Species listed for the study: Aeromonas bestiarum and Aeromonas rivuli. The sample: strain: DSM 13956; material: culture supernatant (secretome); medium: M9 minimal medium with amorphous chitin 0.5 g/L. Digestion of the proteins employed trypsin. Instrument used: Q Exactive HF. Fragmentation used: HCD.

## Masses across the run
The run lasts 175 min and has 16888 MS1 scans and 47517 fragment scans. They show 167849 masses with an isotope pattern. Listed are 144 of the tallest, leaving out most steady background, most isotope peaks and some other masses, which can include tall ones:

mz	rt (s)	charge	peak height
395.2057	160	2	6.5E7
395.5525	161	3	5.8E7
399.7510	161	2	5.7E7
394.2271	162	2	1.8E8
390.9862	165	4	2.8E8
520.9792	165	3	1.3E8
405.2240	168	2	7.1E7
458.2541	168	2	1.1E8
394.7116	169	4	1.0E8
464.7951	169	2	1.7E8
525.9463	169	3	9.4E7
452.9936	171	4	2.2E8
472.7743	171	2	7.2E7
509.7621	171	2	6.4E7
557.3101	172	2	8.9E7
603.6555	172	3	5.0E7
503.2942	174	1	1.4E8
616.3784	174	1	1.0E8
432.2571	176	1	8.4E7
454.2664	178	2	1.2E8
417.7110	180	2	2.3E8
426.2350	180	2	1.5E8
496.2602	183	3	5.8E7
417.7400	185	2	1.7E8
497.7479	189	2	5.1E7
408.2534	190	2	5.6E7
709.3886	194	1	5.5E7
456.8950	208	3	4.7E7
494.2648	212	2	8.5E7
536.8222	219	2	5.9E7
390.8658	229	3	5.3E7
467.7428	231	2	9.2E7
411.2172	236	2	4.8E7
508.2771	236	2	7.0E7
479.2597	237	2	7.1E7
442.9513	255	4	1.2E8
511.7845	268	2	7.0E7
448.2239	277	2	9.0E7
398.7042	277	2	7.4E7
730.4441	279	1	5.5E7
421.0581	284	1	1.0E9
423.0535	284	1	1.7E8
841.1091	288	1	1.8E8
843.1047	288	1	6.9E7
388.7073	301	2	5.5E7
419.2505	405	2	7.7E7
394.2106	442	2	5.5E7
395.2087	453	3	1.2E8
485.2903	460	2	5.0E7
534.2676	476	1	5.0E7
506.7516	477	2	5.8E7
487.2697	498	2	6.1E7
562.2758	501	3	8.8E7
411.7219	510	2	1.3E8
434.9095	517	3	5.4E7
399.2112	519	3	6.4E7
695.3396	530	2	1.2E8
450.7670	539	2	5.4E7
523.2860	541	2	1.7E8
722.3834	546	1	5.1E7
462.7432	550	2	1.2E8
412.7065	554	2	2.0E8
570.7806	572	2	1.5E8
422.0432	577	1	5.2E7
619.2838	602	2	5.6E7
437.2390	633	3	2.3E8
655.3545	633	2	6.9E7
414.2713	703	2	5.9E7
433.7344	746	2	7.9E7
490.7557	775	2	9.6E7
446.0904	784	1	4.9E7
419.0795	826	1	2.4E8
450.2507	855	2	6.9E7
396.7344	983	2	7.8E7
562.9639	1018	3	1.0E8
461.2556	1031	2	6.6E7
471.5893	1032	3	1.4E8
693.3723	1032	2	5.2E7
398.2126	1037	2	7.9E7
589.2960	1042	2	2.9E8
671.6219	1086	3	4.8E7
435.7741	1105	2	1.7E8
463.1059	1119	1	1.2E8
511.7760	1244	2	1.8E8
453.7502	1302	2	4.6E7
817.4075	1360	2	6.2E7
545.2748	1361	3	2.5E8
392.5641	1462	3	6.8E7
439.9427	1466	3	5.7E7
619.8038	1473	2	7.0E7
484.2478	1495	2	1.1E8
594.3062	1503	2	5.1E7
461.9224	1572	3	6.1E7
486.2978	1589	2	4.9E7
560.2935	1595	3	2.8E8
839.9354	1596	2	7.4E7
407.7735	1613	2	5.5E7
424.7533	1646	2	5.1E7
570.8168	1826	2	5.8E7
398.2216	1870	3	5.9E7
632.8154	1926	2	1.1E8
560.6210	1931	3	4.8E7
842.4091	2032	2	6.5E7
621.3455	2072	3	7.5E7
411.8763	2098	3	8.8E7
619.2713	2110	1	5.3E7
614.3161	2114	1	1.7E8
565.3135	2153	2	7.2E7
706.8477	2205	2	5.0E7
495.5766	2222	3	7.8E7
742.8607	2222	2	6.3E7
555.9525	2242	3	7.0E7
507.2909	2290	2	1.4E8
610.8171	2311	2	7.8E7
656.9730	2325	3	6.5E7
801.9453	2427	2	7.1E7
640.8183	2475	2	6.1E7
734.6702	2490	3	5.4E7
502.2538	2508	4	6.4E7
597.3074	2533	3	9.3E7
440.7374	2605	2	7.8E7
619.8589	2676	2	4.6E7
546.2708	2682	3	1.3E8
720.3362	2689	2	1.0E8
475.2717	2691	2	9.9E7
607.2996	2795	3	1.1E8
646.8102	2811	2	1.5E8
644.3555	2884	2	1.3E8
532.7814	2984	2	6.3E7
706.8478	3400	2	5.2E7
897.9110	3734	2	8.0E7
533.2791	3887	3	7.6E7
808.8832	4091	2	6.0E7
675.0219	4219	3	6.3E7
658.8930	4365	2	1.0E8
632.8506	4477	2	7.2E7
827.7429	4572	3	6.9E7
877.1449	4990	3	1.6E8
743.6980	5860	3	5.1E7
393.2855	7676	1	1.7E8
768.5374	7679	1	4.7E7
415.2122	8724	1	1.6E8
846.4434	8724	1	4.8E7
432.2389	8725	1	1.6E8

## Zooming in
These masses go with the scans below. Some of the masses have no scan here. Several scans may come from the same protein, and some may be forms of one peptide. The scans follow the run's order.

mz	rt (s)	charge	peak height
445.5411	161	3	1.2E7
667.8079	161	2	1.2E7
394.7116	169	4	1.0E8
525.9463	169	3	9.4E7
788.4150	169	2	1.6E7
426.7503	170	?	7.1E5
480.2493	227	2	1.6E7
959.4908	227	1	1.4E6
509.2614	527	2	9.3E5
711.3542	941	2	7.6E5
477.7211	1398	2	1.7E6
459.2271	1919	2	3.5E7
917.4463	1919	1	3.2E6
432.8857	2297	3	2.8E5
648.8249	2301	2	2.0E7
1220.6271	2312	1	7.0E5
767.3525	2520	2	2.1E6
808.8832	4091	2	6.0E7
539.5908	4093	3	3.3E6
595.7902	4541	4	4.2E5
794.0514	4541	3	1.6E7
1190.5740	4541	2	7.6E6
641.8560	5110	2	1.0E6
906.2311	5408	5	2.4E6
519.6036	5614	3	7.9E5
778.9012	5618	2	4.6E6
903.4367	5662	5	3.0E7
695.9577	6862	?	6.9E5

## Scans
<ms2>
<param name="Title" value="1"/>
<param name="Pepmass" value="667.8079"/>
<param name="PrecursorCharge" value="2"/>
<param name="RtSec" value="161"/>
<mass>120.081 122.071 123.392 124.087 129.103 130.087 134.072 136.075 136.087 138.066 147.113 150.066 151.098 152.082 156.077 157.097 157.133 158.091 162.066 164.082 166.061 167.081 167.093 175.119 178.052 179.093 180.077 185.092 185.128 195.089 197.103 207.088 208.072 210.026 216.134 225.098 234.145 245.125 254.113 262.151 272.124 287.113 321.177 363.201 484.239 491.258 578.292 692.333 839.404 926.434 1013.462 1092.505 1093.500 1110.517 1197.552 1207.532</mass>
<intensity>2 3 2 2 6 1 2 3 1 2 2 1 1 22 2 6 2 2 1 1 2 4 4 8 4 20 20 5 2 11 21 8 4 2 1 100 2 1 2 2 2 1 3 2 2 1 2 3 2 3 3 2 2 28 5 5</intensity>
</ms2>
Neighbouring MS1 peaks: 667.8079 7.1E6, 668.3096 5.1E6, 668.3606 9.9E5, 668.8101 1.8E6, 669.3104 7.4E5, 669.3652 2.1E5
Interpretation: HSPSSFNSQTSR, 99%
Protein: Nitroreductase family protein (OB959_06065, A0AAW7HX98, Aeromonas bestiarum)
Matched peaks:
b2 225.098
y10 1110.517
a2 197.103
b2-H2O 207.088
y1 175.119
internal SP-CO 157.097
internal SP 185.092
y11 1197.552
internal SP-H2O 167.081
y8 926.434
y9 1013.462
y6 692.333
y5 578.292
internal SPS-H2O 254.113
y10-NH3 1093.500
Imm-F 120.081
y7 839.404
y1-NH3 158.091
y2 262.151
y10-H2O 1092.505
y3 363.201
internal SPS 272.124
y4 491.258
y2-NH3 245.125

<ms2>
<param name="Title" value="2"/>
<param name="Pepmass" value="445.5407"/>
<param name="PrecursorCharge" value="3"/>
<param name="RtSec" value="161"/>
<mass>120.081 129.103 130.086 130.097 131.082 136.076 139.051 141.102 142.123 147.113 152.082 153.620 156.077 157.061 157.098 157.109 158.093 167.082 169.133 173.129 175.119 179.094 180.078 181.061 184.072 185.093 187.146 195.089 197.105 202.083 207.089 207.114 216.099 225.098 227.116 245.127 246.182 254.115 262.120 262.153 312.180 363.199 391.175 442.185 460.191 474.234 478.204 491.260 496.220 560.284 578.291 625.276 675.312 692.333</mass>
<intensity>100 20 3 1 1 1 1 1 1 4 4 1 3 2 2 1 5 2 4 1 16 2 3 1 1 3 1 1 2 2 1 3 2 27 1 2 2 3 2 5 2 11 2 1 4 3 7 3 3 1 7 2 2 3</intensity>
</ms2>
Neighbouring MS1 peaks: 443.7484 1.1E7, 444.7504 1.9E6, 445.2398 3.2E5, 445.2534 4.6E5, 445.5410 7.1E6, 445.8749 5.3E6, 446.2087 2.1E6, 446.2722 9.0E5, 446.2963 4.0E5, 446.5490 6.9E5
The same neutral mass as scan 1, in a different charge state and at about the same time. The peaks in common include scan 1's b2, y1, y2, y3, y4, y5 and y6.
Interpretation: HSPSSFNSQTSR, 99%
Protein: Nitroreductase family protein (OB959_06065, A0AAW7HX98, Aeromonas bestiarum)
Matched peaks:
Imm-F 120.081
b2 225.098
y1 175.119
y3 363.199
y5 578.291
b5-H2O 478.204
y1-NH3 158.093
y2 262.153
y4 491.260
y6 692.333
y4-NH3 474.234
b5 496.220
internal SP 185.093
internal FN 262.120
b6-H2O 625.276
internal NS 202.083
internal SQ 216.099
a2 197.105
b4-H2O 391.175
y2-NH3 245.127
internal SP-CO 157.098
internal SP-H2O 167.082
y6-NH3 675.312
y1-H2O 157.109
b2-H2O 207.089
internal NS-H2O 184.072
y5-H2O 560.284

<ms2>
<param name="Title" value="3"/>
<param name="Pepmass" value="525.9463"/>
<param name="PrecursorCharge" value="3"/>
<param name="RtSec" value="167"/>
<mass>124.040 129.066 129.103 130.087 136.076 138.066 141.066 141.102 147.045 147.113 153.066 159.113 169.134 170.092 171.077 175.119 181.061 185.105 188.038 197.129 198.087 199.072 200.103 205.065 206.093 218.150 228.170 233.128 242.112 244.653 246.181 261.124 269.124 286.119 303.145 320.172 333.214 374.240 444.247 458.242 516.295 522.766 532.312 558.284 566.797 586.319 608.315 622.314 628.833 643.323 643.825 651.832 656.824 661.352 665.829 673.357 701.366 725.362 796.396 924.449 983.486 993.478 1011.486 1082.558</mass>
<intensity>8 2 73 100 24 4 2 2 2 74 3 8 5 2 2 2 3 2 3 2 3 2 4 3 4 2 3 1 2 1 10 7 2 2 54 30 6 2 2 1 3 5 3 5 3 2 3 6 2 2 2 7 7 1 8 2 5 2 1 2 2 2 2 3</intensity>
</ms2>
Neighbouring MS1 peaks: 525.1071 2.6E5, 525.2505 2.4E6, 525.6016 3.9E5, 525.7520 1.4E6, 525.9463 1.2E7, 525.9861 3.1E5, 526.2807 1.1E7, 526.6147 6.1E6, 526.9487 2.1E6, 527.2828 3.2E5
Interpretation: YRPVNREEAQSVK, 99%
Protein: Beta-barrel pore-forming toxin aerolysin (aerA, A0AAW7IBK9, Aeromonas bestiarum)
Matched peaks:
y1-NH3 130.087
y1 147.113
y1-H2O 129.103
b2-NH3 303.145
b2 320.172
Imm-Y 136.076
y2 246.181
b11++ 665.829
b11-H2O++ 656.824
b10++ 622.314
y3 333.214
b9++ 558.284
internal PV-CO 169.134
b8++ 522.766
internal AQ 200.103
y5 532.312
y2-H2O 228.170
b4 516.295
y11++ 628.833
internal PV 197.129
y4-NH3 444.247
internal PVNREE 725.362
b7++ 458.242
y6 661.352

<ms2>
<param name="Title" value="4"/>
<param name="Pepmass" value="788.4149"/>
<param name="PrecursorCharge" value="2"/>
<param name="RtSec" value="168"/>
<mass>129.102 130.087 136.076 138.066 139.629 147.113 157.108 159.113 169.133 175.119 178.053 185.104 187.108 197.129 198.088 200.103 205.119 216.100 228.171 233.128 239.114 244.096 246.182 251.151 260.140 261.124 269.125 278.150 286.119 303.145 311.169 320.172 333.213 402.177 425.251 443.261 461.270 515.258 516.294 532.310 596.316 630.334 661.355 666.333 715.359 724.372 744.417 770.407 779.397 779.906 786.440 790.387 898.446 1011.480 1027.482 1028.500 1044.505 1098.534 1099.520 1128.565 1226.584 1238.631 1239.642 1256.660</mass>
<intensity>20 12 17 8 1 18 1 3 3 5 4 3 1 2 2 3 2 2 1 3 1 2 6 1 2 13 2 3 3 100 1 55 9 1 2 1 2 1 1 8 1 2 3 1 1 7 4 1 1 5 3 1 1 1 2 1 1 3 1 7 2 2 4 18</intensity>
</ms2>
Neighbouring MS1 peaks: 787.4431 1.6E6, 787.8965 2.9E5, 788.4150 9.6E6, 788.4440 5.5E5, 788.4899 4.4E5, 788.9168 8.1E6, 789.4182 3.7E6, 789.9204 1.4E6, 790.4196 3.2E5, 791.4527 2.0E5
Same neutral mass as scan 3, at another charge and at about the same time. Recurring here: scan 3's b2, b4, y1, y2, y3, y5 and y6.
Interpretation: YRPVNREEAQSVK, 99%
Protein: Beta-barrel pore-forming toxin aerolysin (aerA, A0AAW7IBK9, Aeromonas bestiarum)
Matched peaks:
b2-NH3 303.145
b2 320.172
y1-H2O 129.102
y11 1256.660
y1 147.113
Imm-Y 136.076
y1-NH3 130.087
y3 333.213
y5 532.310
y2 246.182
precursor-NH3++ 779.906
y11-NH3 1239.642
b6 786.440
internal AQ 200.103
internal PV-CO 169.133
b9-NH3 1098.534
y6 661.355
internal SV-CO 159.113
b8-NH3 1027.482
y4 461.270
b5 630.334
b10-NH3 1226.584
internal PV 197.129
b12++ 715.359
y2-H2O 228.171
y4-H2O 443.261
b4 516.294
y7 790.387
internal PVNRE 596.316
internal PVN 311.169
b7-NH3 898.446
internal SV 187.108

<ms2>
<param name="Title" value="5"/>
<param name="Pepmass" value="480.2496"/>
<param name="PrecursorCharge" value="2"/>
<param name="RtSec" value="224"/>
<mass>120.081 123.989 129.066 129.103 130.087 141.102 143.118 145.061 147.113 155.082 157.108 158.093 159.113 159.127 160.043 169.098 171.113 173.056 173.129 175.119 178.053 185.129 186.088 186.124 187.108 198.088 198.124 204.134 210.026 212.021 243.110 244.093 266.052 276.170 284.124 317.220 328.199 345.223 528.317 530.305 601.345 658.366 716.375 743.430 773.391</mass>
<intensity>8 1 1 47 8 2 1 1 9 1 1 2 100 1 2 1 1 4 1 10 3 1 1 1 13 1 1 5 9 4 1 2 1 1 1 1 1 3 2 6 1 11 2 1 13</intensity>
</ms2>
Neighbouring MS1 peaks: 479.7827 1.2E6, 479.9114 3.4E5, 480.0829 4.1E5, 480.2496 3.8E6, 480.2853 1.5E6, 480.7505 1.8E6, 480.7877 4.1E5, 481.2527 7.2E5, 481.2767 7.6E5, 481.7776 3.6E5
Interpretation: SVDGAGQGLR, 99%
Protein: Beta-barrel pore-forming toxin aerolysin (aerA, A0AAW7IBK9, Aeromonas bestiarum)
Matched peaks:
a2 159.113
b2 187.108
y8 773.391
y7 658.366
y1 175.119
y5 530.305
internal DG 173.056
y3 345.223
y1-NH3 158.093
internal DGA 244.093
internal GA 129.066
y6 601.345
internal GL 171.113
internal GQ 186.088
y3-NH3 328.199
internal DG-CO 145.061
internal GQG 243.110
internal GL-CO 143.118
b2-H2O 169.098
y1-H2O 157.108
b3-H2O 284.124

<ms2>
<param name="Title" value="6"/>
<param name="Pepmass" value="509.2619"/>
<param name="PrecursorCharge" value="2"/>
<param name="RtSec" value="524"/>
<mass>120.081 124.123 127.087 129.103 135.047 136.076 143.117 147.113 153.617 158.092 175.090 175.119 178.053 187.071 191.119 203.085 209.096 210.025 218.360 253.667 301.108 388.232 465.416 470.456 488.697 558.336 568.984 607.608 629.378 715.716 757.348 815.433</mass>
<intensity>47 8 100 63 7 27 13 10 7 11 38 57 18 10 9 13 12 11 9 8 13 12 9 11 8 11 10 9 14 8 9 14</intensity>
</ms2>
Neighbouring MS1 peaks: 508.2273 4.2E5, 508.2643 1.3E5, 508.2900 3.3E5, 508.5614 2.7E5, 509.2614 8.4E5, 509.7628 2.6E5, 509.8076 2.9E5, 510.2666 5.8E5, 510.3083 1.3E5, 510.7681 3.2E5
Interpretation: AMGEAAVAAAR, 99%
Protein: Biotin carboxylase (OB959_11675, A0AAW7HX71, Aeromonas bestiarum)
Matched peaks:
y1 175.119
a2 175.090
y9 815.433
y7 629.378
b2 203.085
y4 388.232
y1-NH3 158.092
y6 558.336

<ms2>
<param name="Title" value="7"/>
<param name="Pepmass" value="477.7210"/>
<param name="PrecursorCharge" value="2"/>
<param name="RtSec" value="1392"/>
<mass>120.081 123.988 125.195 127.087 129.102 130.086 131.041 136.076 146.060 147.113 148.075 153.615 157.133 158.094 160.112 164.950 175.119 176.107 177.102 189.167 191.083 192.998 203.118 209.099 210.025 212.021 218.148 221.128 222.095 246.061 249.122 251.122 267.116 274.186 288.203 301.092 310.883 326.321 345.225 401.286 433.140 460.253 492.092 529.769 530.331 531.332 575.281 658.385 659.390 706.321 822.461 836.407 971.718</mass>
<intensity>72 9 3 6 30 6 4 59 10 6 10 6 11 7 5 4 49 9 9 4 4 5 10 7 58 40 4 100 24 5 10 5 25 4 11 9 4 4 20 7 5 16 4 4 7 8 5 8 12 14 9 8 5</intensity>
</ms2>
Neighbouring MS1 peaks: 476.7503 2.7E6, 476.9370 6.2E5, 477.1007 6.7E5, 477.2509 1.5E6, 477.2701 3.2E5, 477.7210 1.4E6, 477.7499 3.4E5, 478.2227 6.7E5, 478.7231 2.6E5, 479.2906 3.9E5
Interpretation: TFMDDAVR, 99%
Protein: Nitroreductase family protein (OB959_06065, A0AAW7HX98, Aeromonas bestiarum)
Matched peaks:
a2 221.128
Imm-F 120.081
y1 175.119
y3 345.225
y4 460.253
y6 706.321
b2 249.122
y1-NH3 158.094
y5 575.281
internal MDDA 433.140
y2 274.186

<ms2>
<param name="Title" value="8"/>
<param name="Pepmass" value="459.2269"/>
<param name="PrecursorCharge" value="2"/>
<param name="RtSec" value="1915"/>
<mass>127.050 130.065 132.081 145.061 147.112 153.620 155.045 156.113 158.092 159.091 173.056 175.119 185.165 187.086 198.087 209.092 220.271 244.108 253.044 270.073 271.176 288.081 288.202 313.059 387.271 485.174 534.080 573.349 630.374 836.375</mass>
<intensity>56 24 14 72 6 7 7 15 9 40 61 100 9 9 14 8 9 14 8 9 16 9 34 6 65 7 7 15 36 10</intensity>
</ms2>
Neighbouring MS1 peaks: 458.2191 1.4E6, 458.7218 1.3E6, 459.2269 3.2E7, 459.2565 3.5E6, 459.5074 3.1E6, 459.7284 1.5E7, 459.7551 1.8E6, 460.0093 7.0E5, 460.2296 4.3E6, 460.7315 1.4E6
Interpretation: DGDGWVIR, 99%
Protein: Beta-barrel pore-forming toxin aerolysin (aerA, A0AAW7IBK9, Aeromonas bestiarum)
Matched peaks:
y1 175.119
a2 145.061
y3 387.271
b2 173.056
Imm-W 159.091
y5 630.374
y2 288.202
y2-NH3 271.176
y4 573.349
internal GW 244.108
b3-H2O 270.073
y1-NH3 158.092
b3 288.081
b2-H2O 155.045

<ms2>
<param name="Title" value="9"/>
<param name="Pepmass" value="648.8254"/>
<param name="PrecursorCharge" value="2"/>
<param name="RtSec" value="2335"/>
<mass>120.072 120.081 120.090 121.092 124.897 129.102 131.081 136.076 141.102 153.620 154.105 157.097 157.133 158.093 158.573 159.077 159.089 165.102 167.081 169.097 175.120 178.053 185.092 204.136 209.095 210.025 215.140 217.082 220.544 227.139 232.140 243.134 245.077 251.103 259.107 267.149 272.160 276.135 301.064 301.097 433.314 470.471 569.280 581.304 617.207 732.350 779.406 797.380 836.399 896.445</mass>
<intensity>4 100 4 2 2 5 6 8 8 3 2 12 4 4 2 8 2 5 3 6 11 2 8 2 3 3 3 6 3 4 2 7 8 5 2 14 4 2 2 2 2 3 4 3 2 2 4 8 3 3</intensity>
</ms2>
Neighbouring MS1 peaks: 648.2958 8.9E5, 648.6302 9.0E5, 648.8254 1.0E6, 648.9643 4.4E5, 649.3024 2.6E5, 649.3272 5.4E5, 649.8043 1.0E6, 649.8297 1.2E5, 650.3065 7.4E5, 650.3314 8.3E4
Interpretation: SALEVSETTFGR, 99%
Protein: Large ribosomal subunit protein uL4 (rplD, A0AAP4JGK3, Aeromonas bestiarum)
Matched peaks:
Imm-F 120.081
y1 175.120
y7 797.380
b2 159.077
internal LE 243.134
internal SE 217.082
a2 131.081
y1-NH3 158.093
b3 272.160
y5 581.304
y8 896.445
internal LE-CO 215.140
y2 232.140

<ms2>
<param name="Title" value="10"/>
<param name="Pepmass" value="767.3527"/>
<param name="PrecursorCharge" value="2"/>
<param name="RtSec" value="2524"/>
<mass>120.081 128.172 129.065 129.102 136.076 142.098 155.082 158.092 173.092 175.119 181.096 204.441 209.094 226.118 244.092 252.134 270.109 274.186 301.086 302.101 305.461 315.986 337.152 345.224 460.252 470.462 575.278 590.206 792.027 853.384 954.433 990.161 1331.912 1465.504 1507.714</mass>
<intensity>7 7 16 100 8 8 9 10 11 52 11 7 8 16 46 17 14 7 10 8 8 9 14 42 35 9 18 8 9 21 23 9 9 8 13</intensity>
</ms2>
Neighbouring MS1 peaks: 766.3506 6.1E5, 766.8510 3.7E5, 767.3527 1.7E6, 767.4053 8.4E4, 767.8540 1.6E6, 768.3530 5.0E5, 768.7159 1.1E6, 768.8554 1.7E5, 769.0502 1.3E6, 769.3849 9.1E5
Against scan 7, the neutral mass is about 579.26 Da heavier. Recurring here: scan 7's y1, y2, y3, y4 and y5.
Interpretation: (-17.03)-QPAGDKTFMDDAVR, 99%
Protein: Nitroreductase family protein (OB959_06065, A0AAW7HX98, Aeromonas bestiarum)
Matched peaks:
y1 175.119
internal AGD 244.092
y3 345.224
y4 460.252
y8 954.433
y7 853.384
y5 575.278
a3 252.134
internal AG 129.065
internal PAG 226.118
b4 337.152
a2 181.096
y1-NH3 158.092
b2 209.094
internal DDA 302.101
y2 274.186
Imm-F 120.081

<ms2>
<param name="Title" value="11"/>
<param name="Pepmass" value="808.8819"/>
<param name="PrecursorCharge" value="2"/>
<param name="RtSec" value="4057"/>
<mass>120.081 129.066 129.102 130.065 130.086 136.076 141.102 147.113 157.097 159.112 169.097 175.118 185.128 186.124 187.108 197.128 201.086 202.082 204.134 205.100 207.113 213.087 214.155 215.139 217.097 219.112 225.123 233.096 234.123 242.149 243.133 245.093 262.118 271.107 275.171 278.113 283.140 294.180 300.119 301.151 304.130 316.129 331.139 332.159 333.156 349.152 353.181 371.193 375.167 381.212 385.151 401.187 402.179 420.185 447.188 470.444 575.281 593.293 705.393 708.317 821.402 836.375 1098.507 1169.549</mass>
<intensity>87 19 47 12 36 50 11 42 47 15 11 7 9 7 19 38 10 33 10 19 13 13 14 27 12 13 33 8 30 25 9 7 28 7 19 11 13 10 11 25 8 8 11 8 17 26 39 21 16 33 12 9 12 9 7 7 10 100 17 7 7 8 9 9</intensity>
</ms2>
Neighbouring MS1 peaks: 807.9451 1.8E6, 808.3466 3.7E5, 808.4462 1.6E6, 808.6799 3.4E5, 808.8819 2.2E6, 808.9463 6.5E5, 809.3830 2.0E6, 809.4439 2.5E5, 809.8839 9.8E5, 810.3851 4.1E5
Interpretation: VSNFAYNLDPDSFK, 99%
Protein: Beta-barrel pore-forming toxin aerolysin (aerA, A0AAW7IBK9, Aeromonas bestiarum)
Matched peaks:
y5 593.293
Imm-F 120.081
Imm-Y 136.076
y1-H2O 129.102
y1 147.113
y1-NH3 130.086
y3 381.212
internal SNF 349.152
b3 301.151
b2 187.108
internal NFA 333.156
a2 159.112
b3-H2O 283.140
b2-H2O 169.097
internal PDS 300.119
internal SNF-H2O 331.139
y2 294.180
y5-H2O 575.281
internal SNFA 420.185
y9 1098.507
y10 1169.549
y6 708.317
internal PDSF 447.188
y7 821.402

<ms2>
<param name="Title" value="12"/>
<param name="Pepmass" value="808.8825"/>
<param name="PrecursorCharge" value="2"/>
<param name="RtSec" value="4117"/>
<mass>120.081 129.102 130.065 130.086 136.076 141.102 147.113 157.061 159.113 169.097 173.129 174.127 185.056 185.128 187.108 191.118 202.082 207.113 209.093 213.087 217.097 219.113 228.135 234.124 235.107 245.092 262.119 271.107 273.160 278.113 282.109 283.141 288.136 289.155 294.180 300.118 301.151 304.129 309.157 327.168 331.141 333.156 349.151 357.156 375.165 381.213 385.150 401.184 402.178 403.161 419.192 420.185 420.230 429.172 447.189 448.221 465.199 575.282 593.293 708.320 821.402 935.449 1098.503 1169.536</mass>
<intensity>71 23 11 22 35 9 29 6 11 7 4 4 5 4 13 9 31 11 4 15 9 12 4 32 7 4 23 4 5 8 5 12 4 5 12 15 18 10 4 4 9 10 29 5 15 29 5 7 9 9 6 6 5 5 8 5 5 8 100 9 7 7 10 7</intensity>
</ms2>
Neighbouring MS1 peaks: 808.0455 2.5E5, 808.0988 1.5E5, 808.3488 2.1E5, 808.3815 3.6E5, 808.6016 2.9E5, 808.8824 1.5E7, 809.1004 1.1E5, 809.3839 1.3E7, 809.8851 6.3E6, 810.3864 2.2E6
The same precursor as scan 11. Shared peaks include scan 11's y1, y2, y3, y5, y6, y7, y9 and y10.
Interpretation: VSNFAYNLDPDSFK, 99%
Protein: Beta-barrel pore-forming toxin aerolysin (aerA, A0AAW7IBK9, Aeromonas bestiarum)
Matched peaks:
y5 593.293
Imm-F 120.081
Imm-Y 136.076
internal NF-CO 234.124
internal SN 202.082
y1 147.113
y3 381.213
internal SNF 349.151
y1-H2O 129.102
internal NF 262.119
y1-NH3 130.086
b3 301.151
internal PDS 300.118
internal DP 213.087
b2 187.108
b3-H2O 283.141
y2 294.180
internal FA 219.113
internal AY-CO 207.113
a2 159.113
internal NFA 333.156
y9 1098.503
y6 708.320
internal SNF-H2O 331.141
internal FA-CO 191.118
internal YN 278.113
y5-H2O 575.282
internal PDSF 447.189
y7 821.402
internal AY 235.107
b2-H2O 169.097
y8 935.449
y10 1169.536
internal SNFA 420.185
internal PDS-H2O 282.109
b4 448.221
internal NL 228.135

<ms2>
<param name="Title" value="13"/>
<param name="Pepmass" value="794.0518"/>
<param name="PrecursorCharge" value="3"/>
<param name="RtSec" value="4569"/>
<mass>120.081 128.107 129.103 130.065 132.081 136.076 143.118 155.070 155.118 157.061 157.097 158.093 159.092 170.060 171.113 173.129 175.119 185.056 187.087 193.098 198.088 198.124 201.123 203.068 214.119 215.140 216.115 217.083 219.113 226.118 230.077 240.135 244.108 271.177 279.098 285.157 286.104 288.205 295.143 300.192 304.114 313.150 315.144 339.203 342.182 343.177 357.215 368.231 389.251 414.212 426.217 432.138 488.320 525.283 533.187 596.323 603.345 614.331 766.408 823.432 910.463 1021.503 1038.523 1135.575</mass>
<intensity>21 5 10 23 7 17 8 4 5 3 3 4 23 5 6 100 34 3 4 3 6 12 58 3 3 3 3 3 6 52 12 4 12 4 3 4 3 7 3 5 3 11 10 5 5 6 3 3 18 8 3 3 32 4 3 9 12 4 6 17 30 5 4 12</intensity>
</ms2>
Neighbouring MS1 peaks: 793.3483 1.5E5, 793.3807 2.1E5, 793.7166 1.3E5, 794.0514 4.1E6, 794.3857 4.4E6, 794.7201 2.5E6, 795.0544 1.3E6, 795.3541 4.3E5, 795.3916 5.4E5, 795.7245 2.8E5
Interpretation: TVVGWAVNDSDTPQSGYDVTLR, 99%
Protein: Beta-barrel pore-forming toxin aerolysin (aerA, A0AAW7IBK9, Aeromonas bestiarum)
Matched peaks:
a2 173.129
b2 201.123
internal PQ 226.118
y1 175.119
y4 488.320
y8 910.463
Imm-W 159.092
y3 389.251
y7 823.432
Imm-Y 136.076
y5 603.345
y10 1135.575
internal ND 230.077
internal GW 244.108
internal PQ-CO 198.124
internal PQS 313.150
internal VG-CO 129.103
internal GWA 315.144
b6-H2O 596.323
internal AV-CO 143.118
internal VGWA 414.212
y2 288.205
internal AV 171.113
internal VGW 343.177
y6 766.408
y9-NH3 1021.503
b4-H2O 339.203
b3 300.192
y2-NH3 271.177
b5-H2O 525.283
b6 614.331
y1-NH3 158.093
internal AVN 285.157
y9 1038.523
internal GW-CO 216.115
internal DS-H2O 185.056
internal DT 217.083
internal SDT-H2O 286.104
internal VN 214.119
internal TL 215.140
internal SDT 304.114
internal DS 203.068
b4 357.215
internal YD 279.098
internal PQS-H2O 295.143
internal VG 157.097
internal NDSD 432.138

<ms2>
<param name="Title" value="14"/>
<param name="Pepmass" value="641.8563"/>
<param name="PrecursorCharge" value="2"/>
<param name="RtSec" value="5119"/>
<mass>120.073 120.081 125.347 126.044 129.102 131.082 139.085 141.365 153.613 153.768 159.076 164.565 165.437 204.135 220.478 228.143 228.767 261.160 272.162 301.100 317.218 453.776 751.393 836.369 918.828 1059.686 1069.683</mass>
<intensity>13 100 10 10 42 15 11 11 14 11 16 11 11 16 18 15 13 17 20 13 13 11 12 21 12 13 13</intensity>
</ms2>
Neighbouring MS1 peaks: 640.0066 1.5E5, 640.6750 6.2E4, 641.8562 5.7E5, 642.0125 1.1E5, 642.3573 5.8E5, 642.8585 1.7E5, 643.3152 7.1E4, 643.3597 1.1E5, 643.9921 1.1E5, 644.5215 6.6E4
Interpretation: TGLFLASFEIGK, 85%
Protein: DUF1842 domain-containing protein (OB935_19620, A0AAW7I4W8, Aeromonas bestiarum)
Matched peaks:
Imm-F 120.081
y1-H2O 129.102
b3 272.162
y2 204.135
b2 159.076
a2 131.082
y3 317.218
y7 751.393

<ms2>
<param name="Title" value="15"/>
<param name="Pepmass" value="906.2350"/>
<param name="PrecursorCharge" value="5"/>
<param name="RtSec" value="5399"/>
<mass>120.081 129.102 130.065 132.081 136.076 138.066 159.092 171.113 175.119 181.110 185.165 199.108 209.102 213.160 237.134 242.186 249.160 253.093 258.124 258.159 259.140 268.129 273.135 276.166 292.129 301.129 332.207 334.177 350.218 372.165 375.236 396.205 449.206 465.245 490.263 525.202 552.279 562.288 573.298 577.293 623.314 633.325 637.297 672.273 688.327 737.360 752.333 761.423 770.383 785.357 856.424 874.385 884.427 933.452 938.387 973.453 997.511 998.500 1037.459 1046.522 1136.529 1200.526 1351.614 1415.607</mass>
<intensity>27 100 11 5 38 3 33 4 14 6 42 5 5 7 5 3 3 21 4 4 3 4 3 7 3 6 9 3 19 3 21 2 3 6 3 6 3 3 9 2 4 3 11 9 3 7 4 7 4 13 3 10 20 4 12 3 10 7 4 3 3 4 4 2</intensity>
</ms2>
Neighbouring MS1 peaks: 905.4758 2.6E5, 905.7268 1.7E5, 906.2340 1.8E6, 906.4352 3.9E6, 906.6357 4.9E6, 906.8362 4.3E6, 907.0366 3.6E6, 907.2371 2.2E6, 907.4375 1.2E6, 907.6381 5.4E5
Interpretation: LVHDSANFIKPTSYLAHYLGYAWVGGNHSQYVGEDM(+15.99)DVTR, 90%
Protein: Beta-barrel pore-forming toxin aerolysin (aerA, A0AAW7IBK9, Aeromonas bestiarum)
Matched peaks:
a2 185.165
Imm-Y 136.076
Imm-W 159.092
Imm-F 120.081
y3 375.236
internal HD 253.093
b8 884.427
b3 350.218
y1 175.119
y8 938.387
y5 637.297
y8-CH4SO 874.385
b9 997.511
b3-H2O 332.207
y5-CH4SO 573.298
y2 276.166
b7 737.360
b2 213.160
internal HY 301.129
b4 465.245
internal AH-CO 181.110
internal VH 237.134
internal AH 209.102
internal PT 199.108
internal LG 171.113
y9 1037.459
y10 1200.526
internal AW 258.124
y12-CH4SO 1351.614
y2-H2O 258.159
b6 623.314
y6-CH4SO 688.327
y10-CH4SO 1136.529
internal PTSYLA 633.325
internal IK 242.186
y2-NH3 259.140
internal QY 292.129
y4 490.263
b5 552.279
internal PTSY 449.206
internal HY-CO 273.135
internal PTSYL 562.288
internal YLG 334.177
y9-CH4SO 973.453
internal AHY 372.165
y12 1415.607

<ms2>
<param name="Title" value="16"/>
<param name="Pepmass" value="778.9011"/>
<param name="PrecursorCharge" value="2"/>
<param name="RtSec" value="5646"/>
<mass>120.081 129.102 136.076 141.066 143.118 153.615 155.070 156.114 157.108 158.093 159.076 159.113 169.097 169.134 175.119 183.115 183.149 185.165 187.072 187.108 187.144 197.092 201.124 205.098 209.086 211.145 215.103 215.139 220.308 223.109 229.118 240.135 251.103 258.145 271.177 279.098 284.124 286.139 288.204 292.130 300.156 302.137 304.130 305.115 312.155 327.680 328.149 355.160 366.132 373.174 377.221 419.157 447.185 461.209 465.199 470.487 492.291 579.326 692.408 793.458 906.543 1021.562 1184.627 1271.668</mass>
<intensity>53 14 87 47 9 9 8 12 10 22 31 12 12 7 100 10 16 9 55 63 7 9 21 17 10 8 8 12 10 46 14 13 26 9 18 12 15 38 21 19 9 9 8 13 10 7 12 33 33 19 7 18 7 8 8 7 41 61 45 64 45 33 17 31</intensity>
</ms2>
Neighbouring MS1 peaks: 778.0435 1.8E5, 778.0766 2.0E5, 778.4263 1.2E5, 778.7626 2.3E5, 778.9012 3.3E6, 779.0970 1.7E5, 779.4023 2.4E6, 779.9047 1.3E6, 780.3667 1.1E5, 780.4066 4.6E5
Interpretation: ADVSYDLTLSGFLR, 99%
Protein: Beta-barrel pore-forming toxin aerolysin (aerA, A0AAW7IBK9, Aeromonas bestiarum)
Matched peaks:
y1 175.119
Imm-Y 136.076
y7 793.458
internal VS 187.108
y5 579.326
b2 187.072
Imm-F 120.081
internal SY-CO 223.109
y8 906.543
y6 692.408
y4 492.291
b3 286.139
internal SYD 366.132
y9 1021.562
b4-H2O 355.160
y11 1271.668
a2 159.076
internal SY 251.103
y1-NH3 158.093
y2 288.204
internal LS 201.124
internal SGF 292.130
b4 373.174
y2-NH3 271.177
internal GF 205.098
y10 1184.627
internal DVS-H2O 284.124
internal DL 229.118
internal VS-CO 159.113
internal YD 279.098
internal VS-H2O 169.097
internal LT 215.139
internal LS-H2O 183.115
y1-H2O 157.108
internal DVS 302.137
a3 258.145
internal DV 215.103
internal DVSY 465.199
internal LT-CO 187.144

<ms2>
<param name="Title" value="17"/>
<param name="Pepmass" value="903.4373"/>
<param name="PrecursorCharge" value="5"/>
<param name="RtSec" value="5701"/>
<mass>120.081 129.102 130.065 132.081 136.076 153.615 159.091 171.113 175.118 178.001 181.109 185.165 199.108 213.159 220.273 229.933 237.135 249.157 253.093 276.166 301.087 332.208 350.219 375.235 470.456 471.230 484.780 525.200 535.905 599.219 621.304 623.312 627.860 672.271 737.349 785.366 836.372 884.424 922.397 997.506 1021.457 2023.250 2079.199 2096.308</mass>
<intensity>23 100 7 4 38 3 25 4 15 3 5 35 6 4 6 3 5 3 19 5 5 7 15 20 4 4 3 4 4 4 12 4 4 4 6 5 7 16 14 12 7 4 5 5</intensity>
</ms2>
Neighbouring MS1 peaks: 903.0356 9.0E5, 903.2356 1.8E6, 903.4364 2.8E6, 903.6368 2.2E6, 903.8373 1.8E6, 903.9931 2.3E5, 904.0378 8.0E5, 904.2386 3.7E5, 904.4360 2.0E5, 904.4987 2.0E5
Interpretation: LVHDSANFIKPTSYLAHYLGYAWVGGNHSQYVGEDMDVTR with an M+2 precursor, 85%
Protein: Beta-barrel pore-forming toxin aerolysin (aerA, A0AAW7IBK9, Aeromonas bestiarum)
Matched peaks:
Imm-Y 136.076
a2 185.165
Imm-W 159.091
Imm-F 120.081
y3 375.235
internal HD 253.093
b8 884.424
y1 175.118
b3 350.219
y8 922.397
y5 621.304
b9 997.506
b3-H2O 332.208
y9 1021.457
internal PT 199.108
b7 737.349
y2 276.166
internal VH 237.135
b2 213.159
b6 623.312
internal LG 171.113
internal HYLG 471.230

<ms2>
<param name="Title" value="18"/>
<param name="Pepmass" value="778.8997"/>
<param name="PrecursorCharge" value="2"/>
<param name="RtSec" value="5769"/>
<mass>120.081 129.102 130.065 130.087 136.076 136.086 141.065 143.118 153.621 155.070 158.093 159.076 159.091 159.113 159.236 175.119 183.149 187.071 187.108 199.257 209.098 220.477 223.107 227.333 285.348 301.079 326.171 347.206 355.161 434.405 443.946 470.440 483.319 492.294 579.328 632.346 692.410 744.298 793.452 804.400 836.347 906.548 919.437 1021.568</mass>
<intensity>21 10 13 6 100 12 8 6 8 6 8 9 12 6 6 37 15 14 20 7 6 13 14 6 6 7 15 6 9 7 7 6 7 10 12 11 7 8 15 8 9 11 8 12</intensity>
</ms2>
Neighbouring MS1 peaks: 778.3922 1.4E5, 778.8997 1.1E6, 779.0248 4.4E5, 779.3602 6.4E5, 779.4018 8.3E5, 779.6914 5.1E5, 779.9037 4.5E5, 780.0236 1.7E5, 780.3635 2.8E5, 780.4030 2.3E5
The same precursor as scan 16, but 2 min later. The peaks in common include that scan's b2, y1, y4, y5, y6, y7, y8 and y9.
Interpretation: ADVSYDLTLSGFLR, 99%
Protein: Beta-barrel pore-forming toxin aerolysin (aerA, A0AAW7IBK9, Aeromonas bestiarum)
Matched peaks:
Imm-Y 136.076
y1 175.119
Imm-F 120.081
internal VS 187.108
y7 793.452
b2 187.071
y9 1021.568
y5 579.328
y8 906.548
y4 492.294
b4-H2O 355.161
a2 159.076
y1-NH3 158.093
y6 692.410
internal VS-CO 159.113

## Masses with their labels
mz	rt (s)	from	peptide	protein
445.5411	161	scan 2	HSPSSFNSQTSR	Nitroreductase family protein (A0AAW7HX98)
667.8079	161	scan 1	HSPSSFNSQTSR	Nitroreductase family protein (A0AAW7HX98)
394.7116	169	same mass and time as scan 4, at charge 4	YRPVNREEAQSVK	aerA
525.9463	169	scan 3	YRPVNREEAQSVK	aerA
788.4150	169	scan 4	YRPVNREEAQSVK	aerA
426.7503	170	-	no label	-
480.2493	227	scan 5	SVDGAGQGLR	aerA
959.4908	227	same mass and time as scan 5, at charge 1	SVDGAGQGLR	aerA
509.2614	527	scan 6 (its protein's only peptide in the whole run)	AMGEAAVAAAR	Biotin carboxylase (A0AAW7HX71) (rests on one peptide)
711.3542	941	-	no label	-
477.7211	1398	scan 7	TFMDDAVR	Nitroreductase family protein (A0AAW7HX98)
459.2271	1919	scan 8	DGDGWVIR	aerA
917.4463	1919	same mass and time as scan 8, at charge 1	DGDGWVIR	aerA
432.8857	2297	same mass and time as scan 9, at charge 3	SALEVSETTFGR	rplD
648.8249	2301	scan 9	SALEVSETTFGR	rplD
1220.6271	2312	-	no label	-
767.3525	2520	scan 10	(-17.03)-QPAGDKTFMDDAVR	Nitroreductase family protein (A0AAW7HX98)
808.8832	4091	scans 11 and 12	VSNFAYNLDPDSFK	aerA
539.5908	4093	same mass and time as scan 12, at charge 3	VSNFAYNLDPDSFK	aerA
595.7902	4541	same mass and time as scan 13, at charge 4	TVVGWAVNDSDTPQSGYDVTLR	aerA
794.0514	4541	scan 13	TVVGWAVNDSDTPQSGYDVTLR	aerA
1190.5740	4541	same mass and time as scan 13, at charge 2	TVVGWAVNDSDTPQSGYDVTLR	aerA
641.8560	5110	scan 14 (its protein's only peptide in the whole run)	TGLFLASFEIGK	DUF1842 domain-containing protein (A0AAW7I4W8) (rests on one peptide)
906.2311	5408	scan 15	LVHDSANFIKPTSYLAHYLGYAWVGGNHSQYVGEDM(+15.99)DVTR	aerA
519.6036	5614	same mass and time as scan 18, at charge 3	ADVSYDLTLSGFLR	aerA
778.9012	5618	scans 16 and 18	ADVSYDLTLSGFLR	aerA
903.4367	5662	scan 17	LVHDSANFIKPTSYLAHYLGYAWVGGNHSQYVGEDMDVTR with an M+2 precursor	aerA
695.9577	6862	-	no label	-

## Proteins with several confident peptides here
- Scans 1, 2, 7 and 10: 3 peptides of Nitroreductase family protein (OB959_06065, A0AAW7HX98, Aeromonas bestiarum). These scans cover residues 39-50 and 182-195 of its 200 residues.
- Scans 3, 4, 5, 8, 11, 12, 13, 15, 16, 17 and 18: 7 peptides of Beta-barrel pore-forming toxin aerolysin (aerA, A0AAW7IBK9, Aeromonas bestiarum). These scans cover residues 46-58, 128-175, 195-208, 222-243, 333-346 and 456-465 of its 493 residues.